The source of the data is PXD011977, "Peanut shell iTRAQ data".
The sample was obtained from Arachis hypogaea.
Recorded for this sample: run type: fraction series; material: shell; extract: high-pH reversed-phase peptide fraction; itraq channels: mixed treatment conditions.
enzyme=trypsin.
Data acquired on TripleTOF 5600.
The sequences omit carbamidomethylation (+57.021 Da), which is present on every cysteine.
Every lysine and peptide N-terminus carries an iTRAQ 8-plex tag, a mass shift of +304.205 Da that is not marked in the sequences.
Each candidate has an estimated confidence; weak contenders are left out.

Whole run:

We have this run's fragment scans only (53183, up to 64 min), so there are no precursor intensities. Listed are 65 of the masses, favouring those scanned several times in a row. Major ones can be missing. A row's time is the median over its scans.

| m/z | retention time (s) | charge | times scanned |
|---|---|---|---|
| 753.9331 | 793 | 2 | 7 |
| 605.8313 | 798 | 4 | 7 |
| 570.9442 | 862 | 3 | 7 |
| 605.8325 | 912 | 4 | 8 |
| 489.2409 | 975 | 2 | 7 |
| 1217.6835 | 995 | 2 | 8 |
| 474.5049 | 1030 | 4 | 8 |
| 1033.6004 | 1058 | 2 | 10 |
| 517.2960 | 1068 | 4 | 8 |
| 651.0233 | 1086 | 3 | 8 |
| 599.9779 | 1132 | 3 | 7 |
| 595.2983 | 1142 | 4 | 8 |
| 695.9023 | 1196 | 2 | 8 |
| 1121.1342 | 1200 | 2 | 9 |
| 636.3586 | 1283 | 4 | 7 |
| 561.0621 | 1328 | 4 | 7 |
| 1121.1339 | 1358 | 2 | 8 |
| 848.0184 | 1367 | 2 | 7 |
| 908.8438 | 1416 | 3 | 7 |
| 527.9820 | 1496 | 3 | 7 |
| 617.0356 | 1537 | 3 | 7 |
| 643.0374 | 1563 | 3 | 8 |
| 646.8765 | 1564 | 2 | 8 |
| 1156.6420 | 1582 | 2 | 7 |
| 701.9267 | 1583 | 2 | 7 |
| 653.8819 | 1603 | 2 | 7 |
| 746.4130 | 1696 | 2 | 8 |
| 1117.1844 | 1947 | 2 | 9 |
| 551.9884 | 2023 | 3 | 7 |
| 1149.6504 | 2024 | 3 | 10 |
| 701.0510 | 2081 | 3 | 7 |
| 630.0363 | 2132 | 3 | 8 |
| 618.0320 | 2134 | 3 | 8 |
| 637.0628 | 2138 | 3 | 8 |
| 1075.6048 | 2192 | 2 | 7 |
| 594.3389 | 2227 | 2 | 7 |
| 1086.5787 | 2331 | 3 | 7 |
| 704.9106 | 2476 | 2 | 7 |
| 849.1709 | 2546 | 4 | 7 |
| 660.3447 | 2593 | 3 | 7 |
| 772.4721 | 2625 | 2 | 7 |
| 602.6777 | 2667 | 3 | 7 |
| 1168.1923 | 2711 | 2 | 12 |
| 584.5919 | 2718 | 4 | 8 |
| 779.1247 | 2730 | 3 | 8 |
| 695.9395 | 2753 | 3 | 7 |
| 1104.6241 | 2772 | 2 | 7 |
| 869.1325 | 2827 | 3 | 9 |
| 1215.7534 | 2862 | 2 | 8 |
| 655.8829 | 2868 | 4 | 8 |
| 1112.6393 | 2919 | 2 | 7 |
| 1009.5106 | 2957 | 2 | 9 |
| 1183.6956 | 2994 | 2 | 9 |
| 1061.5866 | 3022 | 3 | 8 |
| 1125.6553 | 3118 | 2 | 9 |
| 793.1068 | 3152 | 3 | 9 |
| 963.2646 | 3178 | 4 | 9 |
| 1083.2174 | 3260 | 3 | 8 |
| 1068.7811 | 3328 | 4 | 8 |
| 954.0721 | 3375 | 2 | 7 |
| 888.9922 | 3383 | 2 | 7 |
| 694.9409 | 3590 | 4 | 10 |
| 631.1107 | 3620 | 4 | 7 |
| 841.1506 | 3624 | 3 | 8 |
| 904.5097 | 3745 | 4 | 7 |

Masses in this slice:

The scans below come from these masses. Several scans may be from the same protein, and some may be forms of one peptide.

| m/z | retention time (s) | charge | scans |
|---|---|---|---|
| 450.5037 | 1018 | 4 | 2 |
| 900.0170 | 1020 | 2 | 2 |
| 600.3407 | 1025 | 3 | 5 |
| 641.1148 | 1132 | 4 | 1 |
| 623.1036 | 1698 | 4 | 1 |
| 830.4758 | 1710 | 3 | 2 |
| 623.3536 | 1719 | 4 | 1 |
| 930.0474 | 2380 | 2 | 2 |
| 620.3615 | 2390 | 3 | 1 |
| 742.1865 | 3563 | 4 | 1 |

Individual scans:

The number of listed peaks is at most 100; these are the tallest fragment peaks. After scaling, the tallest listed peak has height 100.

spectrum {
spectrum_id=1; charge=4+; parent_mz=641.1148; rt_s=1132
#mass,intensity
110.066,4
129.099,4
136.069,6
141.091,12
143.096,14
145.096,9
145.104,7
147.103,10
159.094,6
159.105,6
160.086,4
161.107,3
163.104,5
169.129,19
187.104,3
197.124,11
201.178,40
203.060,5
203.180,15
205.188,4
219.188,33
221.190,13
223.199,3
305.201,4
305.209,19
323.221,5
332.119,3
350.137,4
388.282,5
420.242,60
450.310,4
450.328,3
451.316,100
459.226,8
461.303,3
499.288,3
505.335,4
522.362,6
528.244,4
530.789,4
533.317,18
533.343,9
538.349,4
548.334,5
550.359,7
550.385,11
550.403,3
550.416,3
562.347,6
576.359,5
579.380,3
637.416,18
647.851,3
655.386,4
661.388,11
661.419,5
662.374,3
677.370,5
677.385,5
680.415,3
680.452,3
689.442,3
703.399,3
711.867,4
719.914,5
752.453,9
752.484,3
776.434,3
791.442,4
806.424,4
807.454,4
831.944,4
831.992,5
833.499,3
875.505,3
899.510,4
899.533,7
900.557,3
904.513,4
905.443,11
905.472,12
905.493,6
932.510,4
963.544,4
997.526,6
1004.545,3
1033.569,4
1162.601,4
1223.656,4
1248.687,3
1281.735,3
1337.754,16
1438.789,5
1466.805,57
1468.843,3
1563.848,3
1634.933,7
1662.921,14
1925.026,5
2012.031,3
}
Assignments: b1 at 420.242, y1 at 451.316, PVFD internal at 459.226, a2 at 505.335, b2 at 533.317, DK internal at 548.334, y2 at 550.385, KE internal at 562.347, y3 at 637.416, b3 at 661.388, y4 at 752.453, EDKE internal at 806.424, y5 at 899.510, b5 at 905.443, b10^2+ at 905.493, b12-H2O^2+ at 997.526, b6 at 1337.754, a7 at 1438.789, b7 at 1466.805, b8 at 1563.848, b9 at 1662.921, b11 at 1925.026, b12 at 2012.031
Assignment: DLQEDKEPVFDSVK (prob. 99%)

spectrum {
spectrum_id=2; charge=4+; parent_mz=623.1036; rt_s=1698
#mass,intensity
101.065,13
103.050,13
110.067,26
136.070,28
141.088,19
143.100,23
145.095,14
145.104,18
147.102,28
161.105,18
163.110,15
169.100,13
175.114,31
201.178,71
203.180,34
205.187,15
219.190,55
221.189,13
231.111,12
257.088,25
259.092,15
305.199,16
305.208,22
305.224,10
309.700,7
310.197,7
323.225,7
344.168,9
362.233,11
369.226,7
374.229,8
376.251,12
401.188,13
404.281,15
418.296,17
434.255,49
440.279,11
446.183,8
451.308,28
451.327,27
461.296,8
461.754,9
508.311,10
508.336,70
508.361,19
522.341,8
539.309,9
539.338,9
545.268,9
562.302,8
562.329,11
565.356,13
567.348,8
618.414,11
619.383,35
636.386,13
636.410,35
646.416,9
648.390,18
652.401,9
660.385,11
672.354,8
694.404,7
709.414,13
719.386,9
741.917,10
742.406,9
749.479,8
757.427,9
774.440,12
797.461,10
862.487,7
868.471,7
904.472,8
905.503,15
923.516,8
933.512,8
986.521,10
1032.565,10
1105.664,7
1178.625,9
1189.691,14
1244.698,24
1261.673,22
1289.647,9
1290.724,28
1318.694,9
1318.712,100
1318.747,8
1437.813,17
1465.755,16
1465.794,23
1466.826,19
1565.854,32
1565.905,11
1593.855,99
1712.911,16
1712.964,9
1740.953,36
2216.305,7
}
Assignments: b1 at 434.255, y1 at 451.327, b5^2+ at 461.754, y2 at 508.336, y3-NH3 at 619.383, y3 at 636.410, y4 at 749.479, y12^2+ at 862.487, b9 at 1318.712, b10 at 1465.755, b11 at 1593.855
Assignment: EQFGRPIGEFQFIQGK (prob. 99%)

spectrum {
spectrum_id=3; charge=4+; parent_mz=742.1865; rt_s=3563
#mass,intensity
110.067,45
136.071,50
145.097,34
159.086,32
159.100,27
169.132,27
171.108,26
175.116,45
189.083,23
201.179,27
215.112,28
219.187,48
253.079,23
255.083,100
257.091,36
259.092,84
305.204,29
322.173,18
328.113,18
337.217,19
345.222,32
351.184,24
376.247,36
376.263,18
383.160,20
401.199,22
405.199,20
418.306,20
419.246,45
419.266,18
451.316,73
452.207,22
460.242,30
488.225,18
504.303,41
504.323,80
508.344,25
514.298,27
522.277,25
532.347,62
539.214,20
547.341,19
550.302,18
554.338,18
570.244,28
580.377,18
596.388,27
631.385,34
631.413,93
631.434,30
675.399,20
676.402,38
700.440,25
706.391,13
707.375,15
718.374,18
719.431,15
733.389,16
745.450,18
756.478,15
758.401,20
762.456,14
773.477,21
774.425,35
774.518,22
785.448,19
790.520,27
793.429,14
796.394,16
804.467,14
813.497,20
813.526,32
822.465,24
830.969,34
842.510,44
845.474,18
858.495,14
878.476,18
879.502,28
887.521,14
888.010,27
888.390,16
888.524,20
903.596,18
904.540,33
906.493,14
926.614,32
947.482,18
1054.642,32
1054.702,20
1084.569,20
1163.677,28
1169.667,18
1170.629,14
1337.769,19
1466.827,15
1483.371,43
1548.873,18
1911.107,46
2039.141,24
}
Assignments: y1 at 175.116, y2-NH3 at 215.112, y3 at 345.222, b1 at 376.247, y4 at 460.242, b2 at 504.303, b4 at 700.440, y13^2+ at 774.425, b5 at 813.526, y14^2+ at 830.969, y15-H2O^2+ at 878.476, b6 at 926.614, b7 at 1054.642, y17 at 2039.141
Assignment: AQPVLLQHLLLAYVEQIDRDIGR selected as M+1 (prob. 90%); alternatively AQPVLLQ[Deamidated]HLLLAYVEQIDRDIGR (prob. 10%)
A deamidated peptide is hard to tell from a heavier isotope of the unmodified one.

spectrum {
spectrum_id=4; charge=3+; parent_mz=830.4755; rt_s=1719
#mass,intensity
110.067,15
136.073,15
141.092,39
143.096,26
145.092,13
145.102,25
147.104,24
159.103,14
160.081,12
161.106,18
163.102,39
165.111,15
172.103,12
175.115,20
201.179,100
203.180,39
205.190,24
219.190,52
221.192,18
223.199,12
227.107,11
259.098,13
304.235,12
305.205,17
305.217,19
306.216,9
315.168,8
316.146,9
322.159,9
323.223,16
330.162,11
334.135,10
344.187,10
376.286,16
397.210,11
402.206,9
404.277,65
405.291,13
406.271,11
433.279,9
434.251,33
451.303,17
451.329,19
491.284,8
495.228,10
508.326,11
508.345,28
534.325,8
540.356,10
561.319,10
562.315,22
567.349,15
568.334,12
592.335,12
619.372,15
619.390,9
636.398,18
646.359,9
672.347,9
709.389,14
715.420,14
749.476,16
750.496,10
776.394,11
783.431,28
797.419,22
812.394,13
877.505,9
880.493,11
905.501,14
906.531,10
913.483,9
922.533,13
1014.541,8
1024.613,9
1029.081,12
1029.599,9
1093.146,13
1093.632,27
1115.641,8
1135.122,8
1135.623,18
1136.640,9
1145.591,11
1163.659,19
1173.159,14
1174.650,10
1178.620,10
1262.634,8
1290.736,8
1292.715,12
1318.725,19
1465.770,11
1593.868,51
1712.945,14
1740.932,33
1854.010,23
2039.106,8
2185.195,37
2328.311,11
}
The same neutral mass as scan 2, at another charge and at about the same time. Recurring here: scan 2's b1, b9, b10, y2, y3 and y4.
Assignments: b1 at 434.251, y2 at 508.345, a2 at 534.325, b2 at 562.315, y3-NH3 at 619.372, y3 at 636.398, b3 at 709.389, y4 at 749.476, b11^2+ at 797.419, y6 at 1024.613, b9 at 1318.725, b10 at 1465.770, b12 at 1740.932, b13 at 1854.010, b15 at 2039.106
Assignment: EQFGRPIGEFQFIQGK (prob. 99%)

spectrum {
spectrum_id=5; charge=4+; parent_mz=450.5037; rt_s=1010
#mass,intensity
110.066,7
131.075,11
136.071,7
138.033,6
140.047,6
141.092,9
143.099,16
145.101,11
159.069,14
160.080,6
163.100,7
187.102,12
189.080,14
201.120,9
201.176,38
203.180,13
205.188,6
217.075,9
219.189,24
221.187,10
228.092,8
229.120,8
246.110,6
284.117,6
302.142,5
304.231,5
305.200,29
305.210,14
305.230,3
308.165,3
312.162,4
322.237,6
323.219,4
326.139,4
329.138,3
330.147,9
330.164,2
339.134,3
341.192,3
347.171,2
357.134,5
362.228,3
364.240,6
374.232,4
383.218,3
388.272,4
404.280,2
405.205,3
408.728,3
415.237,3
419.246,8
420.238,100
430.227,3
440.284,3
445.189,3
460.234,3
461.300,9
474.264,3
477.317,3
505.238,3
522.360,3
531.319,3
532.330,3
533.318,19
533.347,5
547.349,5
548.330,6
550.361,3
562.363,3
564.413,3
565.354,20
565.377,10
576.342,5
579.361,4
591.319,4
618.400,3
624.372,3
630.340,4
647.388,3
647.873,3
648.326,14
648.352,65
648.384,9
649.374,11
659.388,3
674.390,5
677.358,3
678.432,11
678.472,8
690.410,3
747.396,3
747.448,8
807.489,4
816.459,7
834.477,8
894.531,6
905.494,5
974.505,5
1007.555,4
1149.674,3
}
Assignments: SAS internal at 246.110, SEL internal at 330.164, b1 at 420.238, b2 at 533.318, y2-H2O at 547.349, y2-NH3 at 548.330, y2 at 565.354, y8^2+ at 576.342, b3-H2O at 630.340, b3 at 648.352, y4 at 807.489, y5 at 894.531, b6 at 905.494, b7-H2O at 974.505
Assignment: DIDVSASELNK (prob. 95%)

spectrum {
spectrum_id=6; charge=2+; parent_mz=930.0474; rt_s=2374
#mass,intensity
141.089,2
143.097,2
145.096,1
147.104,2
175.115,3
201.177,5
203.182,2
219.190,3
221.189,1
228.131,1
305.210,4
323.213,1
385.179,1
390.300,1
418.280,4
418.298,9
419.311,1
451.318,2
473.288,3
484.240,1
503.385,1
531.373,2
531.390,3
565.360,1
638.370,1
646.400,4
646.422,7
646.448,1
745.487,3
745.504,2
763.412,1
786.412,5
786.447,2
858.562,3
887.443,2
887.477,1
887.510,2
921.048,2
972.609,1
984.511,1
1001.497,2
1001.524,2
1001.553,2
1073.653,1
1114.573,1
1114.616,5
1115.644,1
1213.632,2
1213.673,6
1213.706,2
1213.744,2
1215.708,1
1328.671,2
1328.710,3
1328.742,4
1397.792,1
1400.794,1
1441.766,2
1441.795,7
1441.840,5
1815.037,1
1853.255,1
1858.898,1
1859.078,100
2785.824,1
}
Assignments: y1 at 175.115, a1 at 390.300, b1 at 418.298, y4 at 473.288, PSEAV internal at 484.240, a2 at 503.385, b2 at 531.373, b3 at 646.400, b4 at 745.487, y7 at 786.412, b5 at 858.562, y8 at 887.443, b6 at 972.609, y9 at 1001.497, b7 at 1073.653, y10 at 1114.573, y11 at 1213.673, y12 at 1328.671, y13 at 1441.766
Assignment: LLDVLNTPSEAVQR (prob. 99%)

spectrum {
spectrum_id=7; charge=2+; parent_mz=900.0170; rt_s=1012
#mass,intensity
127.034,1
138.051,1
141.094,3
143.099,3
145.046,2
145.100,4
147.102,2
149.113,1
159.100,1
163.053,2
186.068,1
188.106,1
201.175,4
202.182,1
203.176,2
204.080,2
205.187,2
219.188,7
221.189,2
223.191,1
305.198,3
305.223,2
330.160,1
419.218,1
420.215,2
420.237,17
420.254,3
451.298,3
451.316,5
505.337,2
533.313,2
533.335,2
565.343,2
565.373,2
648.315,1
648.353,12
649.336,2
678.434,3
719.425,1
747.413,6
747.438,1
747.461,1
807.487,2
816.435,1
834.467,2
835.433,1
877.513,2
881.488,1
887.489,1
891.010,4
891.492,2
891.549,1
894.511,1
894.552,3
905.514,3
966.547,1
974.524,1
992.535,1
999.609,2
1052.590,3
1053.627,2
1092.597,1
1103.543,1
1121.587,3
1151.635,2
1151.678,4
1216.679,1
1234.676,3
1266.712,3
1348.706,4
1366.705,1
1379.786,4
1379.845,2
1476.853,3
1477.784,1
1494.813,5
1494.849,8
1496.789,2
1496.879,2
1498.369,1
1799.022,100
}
Same neutral mass as scan 5, in a different charge state and at about the same time. Recurring here: scan 5's b1, b2, b3, y4 and y5.
Assignments: b1 at 420.237, y1 at 451.316, a2 at 505.337, b2 at 533.313, b3 at 648.353, y3 at 678.434, a4 at 719.425, b4 at 747.413, y4 at 807.487, b5-H2O at 816.435, b5 at 834.467, b6-H2O at 887.489, precursor-H2O^2+ at 891.010, precursor-NH3^2+ at 891.492, y5 at 894.511, b7-H2O at 974.524, b7 at 992.535, y7 at 1052.590, b8-H2O at 1103.543, y8 at 1151.678, b10 at 1348.706, y10 at 1379.786
Assignment: DIDVSASELNK (prob. 99%)

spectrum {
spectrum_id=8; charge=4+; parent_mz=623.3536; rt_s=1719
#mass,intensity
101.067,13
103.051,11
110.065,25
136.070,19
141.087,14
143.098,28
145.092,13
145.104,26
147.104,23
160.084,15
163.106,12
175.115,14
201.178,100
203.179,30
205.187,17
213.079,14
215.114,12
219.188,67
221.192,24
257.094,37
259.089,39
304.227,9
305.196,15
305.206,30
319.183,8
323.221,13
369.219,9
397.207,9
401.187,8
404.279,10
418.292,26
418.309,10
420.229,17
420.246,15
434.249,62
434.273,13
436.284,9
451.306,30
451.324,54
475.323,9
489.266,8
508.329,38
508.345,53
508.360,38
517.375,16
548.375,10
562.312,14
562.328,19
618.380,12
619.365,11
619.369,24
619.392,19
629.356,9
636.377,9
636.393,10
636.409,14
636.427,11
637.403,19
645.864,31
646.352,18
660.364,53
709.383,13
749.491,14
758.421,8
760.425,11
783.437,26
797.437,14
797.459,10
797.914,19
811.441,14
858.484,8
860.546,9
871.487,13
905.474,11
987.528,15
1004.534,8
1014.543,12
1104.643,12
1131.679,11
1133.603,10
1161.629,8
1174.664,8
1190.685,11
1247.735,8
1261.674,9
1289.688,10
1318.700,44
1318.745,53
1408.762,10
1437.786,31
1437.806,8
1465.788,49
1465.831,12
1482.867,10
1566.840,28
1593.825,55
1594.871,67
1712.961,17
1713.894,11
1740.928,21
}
Assignments: PIGE internal at 397.207, b1 at 434.249, y1 at 451.324, y2 at 508.345, b2 at 562.312, y3-NH3 at 619.369, y3 at 636.393, b3 at 709.383, y4 at 749.491, b5-NH3 at 905.474, b9 at 1318.700, a10 at 1437.786, b10 at 1465.788, b11 at 1593.825, b12 at 1740.928
Assignment: EQFGRPIGEFQFIQGK selected as M+1 (prob. 55%); alternatively EQFGRPIGEFQ[Deamidated]FIQGK (prob. 45%)
A deamidated peptide is hard to tell from a heavier isotope of the unmodified one.

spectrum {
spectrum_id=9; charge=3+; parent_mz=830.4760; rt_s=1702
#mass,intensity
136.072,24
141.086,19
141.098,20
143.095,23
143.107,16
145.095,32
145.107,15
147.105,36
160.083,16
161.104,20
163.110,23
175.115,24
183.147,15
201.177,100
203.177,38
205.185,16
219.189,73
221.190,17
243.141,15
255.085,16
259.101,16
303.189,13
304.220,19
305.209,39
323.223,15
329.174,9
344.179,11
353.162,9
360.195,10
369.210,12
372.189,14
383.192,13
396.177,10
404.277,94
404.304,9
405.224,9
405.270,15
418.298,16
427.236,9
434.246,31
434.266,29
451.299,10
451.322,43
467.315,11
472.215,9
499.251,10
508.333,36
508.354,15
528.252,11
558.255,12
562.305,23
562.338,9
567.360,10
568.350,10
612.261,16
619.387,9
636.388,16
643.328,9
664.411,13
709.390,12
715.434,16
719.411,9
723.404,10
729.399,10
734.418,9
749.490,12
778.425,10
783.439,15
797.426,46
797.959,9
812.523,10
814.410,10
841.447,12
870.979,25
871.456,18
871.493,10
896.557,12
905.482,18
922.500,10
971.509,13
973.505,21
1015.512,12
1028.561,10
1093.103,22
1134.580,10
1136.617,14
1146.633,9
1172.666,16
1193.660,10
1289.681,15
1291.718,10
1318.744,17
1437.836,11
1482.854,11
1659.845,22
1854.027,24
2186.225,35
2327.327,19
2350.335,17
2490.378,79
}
Same precursor as scan 4 and at about the same time. Shared peaks include scan 4's b2, b3, b11^2+, y2, y3 and y4.
Assignments: y1 at 451.322, y2 at 508.333, b2 at 562.305, y3 at 636.388, b3 at 709.390, y4 at 749.490, b11^2+ at 797.426, y5 at 896.557, b5-NH3 at 905.482, b5 at 922.500, y15^2+ at 1028.561
Assignment: EQFGRPIGEFQFIQGK (prob. 90%)

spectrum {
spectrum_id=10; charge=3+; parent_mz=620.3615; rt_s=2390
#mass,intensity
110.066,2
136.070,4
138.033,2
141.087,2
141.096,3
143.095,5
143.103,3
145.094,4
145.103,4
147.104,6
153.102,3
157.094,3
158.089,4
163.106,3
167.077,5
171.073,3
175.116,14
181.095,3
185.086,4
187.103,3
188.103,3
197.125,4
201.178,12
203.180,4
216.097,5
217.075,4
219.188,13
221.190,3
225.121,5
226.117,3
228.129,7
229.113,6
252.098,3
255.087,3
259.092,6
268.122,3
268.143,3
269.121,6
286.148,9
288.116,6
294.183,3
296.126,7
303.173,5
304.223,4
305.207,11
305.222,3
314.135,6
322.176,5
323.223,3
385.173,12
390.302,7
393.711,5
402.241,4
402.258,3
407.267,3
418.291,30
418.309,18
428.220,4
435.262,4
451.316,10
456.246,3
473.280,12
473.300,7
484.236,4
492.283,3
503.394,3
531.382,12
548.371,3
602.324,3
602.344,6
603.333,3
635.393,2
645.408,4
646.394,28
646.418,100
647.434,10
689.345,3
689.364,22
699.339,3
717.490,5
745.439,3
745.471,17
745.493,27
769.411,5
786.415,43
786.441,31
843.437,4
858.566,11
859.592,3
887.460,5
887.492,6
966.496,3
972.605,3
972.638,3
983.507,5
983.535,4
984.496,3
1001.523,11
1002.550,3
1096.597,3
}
The same neutral mass as scan 6, in a different charge state and at about the same time. Shared peaks include that scan's b2, b4, b5, b6, y1, y4, y7 and y8.
Assignments: y1 at 175.116, NT-CO internal at 188.103, NT internal at 216.097, y2-NH3 at 286.148, PSE-H2O internal at 296.126, y2 at 303.173, PSE internal at 314.135, PSEA internal at 385.173, a1 at 390.302, y7^2+ at 393.711, y3 at 402.241, b1 at 418.291, y4 at 473.280, a2 at 503.394, b2 at 531.382, y5 at 602.324, b3 at 646.418, y6 at 689.364, b4 at 745.471, y7 at 786.415, b5 at 858.566, y8 at 887.460, b6 at 972.605, y9-H2O at 983.507
Assignment: LLDVLNTPSEAVQR (prob. 99%)

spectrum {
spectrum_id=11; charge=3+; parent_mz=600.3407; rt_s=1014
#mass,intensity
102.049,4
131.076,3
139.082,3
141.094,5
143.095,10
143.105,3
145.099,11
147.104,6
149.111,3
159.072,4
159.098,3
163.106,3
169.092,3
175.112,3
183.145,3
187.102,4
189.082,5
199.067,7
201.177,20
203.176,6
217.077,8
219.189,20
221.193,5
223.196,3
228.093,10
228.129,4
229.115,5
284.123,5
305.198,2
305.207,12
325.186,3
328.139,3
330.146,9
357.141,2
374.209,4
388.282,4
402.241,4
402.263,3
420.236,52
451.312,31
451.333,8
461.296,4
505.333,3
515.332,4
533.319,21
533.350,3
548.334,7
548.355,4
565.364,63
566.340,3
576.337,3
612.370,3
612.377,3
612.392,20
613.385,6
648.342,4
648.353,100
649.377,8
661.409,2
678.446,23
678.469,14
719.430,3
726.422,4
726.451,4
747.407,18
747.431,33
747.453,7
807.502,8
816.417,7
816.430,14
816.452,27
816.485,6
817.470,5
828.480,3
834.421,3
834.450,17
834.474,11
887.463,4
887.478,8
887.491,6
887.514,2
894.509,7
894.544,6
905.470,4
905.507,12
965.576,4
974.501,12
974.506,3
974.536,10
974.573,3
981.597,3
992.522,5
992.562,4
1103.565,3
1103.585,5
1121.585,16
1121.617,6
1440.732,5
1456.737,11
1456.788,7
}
Same neutral mass as scan 5, at another charge and at about the same time. Recurring here: scan 5's b1, b2, b3, y2, y4 and y8^2+.
Assignments: b1 at 420.236, y1 at 451.312, a2 at 505.333, b2 at 533.319, y2-NH3 at 548.334, y2 at 565.364, y8^2+ at 576.337, b3 at 648.353, y3-NH3 at 661.409, y3 at 678.446, a4 at 719.430, b4 at 747.431, y4 at 807.502, b5-H2O at 816.430, b5 at 834.450, b6-H2O at 887.478, y5 at 894.509, b6 at 905.470, y6 at 965.576, b7-H2O at 974.506, b7 at 992.522, b8-H2O at 1103.565, b8 at 1121.585
Assignment: DIDVSASELNK (prob. 99%)

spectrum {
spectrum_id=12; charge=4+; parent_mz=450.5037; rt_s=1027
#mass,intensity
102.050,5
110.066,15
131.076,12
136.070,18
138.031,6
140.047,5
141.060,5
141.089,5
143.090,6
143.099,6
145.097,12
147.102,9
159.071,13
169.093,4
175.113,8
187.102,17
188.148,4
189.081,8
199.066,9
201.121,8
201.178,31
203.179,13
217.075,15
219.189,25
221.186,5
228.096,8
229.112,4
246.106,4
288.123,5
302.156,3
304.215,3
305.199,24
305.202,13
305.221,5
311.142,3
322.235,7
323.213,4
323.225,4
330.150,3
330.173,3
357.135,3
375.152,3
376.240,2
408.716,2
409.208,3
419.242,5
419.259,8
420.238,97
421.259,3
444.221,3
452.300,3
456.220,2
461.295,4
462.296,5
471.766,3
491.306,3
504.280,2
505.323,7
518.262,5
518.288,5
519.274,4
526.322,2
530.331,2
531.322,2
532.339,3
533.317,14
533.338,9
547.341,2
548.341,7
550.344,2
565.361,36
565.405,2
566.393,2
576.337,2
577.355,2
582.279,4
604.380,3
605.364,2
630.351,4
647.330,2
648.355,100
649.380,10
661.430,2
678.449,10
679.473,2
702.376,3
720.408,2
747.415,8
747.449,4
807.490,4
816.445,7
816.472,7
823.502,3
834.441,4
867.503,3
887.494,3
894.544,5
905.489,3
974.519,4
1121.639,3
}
Same precursor as scan 5 and at about the same time. The peaks in common include that scan's b1, b2, b3, b6, y2, y4 and y8^2+.
Assignments: SASE internal at 375.152, b1 at 420.238, a2 at 505.323, y7-NH3^2+ at 518.288, b2 at 533.317, y2-NH3 at 548.341, y2 at 565.361, y8^2+ at 576.337, b3-H2O at 630.351, b3 at 648.355, y3-NH3 at 661.430, y3 at 678.449, b4 at 747.415, y4 at 807.490, b5-H2O at 816.445, b5 at 834.441, b6-H2O at 887.494, b6 at 905.489, b7-H2O at 974.519
Assignment: DIDVSASELNK (prob. 99%)

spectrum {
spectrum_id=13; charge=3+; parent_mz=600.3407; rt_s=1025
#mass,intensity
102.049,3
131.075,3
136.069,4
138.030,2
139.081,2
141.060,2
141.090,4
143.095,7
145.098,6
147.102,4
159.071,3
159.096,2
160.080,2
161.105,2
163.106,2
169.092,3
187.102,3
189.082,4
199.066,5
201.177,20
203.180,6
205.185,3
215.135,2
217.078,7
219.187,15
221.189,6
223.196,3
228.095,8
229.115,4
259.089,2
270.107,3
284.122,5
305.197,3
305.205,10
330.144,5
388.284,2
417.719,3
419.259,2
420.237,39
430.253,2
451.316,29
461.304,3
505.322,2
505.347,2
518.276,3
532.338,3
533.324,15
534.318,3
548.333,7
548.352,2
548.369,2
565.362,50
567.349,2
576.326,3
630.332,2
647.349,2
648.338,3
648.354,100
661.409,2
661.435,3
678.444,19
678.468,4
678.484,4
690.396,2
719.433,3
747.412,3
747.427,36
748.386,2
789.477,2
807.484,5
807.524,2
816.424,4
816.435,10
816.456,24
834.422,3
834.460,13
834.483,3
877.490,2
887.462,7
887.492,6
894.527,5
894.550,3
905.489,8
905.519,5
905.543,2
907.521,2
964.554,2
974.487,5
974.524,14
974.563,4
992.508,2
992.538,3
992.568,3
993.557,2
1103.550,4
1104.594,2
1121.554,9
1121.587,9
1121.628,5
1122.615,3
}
Same precursor as scan 11 and at about the same time. Shared peaks include scan 11's b6, b7, y1, y2, y3, y4, y5 and y8^2+.
Assignments: b1 at 420.237, y1 at 451.316, a2 at 505.322, y7-NH3^2+ at 518.276, b2 at 533.324, y2-NH3 at 548.333, y2 at 565.362, y8^2+ at 576.326, b3-H2O at 630.332, b3 at 648.354, y3-NH3 at 661.409, y3 at 678.444, y10^2+ at 690.396, b4 at 747.412, y4-H2O at 789.477, y4 at 807.484, b5-H2O at 816.435, b5 at 834.460, y5-NH3 at 877.490, b6-H2O at 887.492, y5 at 894.527, b6 at 905.489, b7-H2O at 974.524, b7 at 992.508, b8-H2O at 1103.550, b8 at 1121.554
Assignment: DIDVSASELNK (prob. 99%)

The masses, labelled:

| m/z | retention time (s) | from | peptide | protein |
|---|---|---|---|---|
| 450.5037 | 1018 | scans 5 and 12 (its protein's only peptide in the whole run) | DIDVSASELNK | RNase III domain-containing protein (A0A445EQ59) (rests on one peptide) |
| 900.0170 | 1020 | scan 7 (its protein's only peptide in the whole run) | DIDVSASELNK | RNase III domain-containing protein (A0A445EQ59) (rests on one peptide) |
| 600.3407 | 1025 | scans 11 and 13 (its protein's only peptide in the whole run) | DIDVSASELNK | RNase III domain-containing protein (A0A445EQ59) (rests on one peptide) |
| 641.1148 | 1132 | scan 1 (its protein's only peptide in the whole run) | DLQEDKEPVFDSVK | argininosuccinate lyase (A0A445BTQ3) (rests on one peptide) |
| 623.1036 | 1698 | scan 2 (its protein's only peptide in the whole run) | EQFGRPIGEFQFIQGK | Isovaleryl-CoA dehydrogenase, mitochondrial (A0A445A9V4) (rests on one peptide) |
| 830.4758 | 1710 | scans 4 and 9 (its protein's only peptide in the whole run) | EQFGRPIGEFQFIQGK | Isovaleryl-CoA dehydrogenase, mitochondrial (A0A445A9V4) (rests on one peptide) |
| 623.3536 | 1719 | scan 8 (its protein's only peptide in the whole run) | EQFGRPIGEFQFIQGK selected as M+1 (uncertain) | Isovaleryl-CoA dehydrogenase, mitochondrial (A0A445A9V4) (rests on one peptide) |
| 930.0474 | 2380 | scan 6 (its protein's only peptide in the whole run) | LLDVLNTPSEAVQR | TOG domain-containing protein (A0A445CP60) (rests on one peptide) |
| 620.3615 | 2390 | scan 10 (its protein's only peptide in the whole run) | LLDVLNTPSEAVQR | TOG domain-containing protein (A0A445CP60) (rests on one peptide) |
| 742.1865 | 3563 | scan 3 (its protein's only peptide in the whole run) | AQPVLLQHLLLAYVEQIDRDIGR selected as M+1 | argininosuccinate lyase (A0A445BTQ3) (rests on one peptide) |

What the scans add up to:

- Scans 1 and 3: 2 peptides of argininosuccinate lyase (Ahy_A08g038550, A0A445BTQ3). These scans cover residues 213-235 and 373-386 of its 512 residues.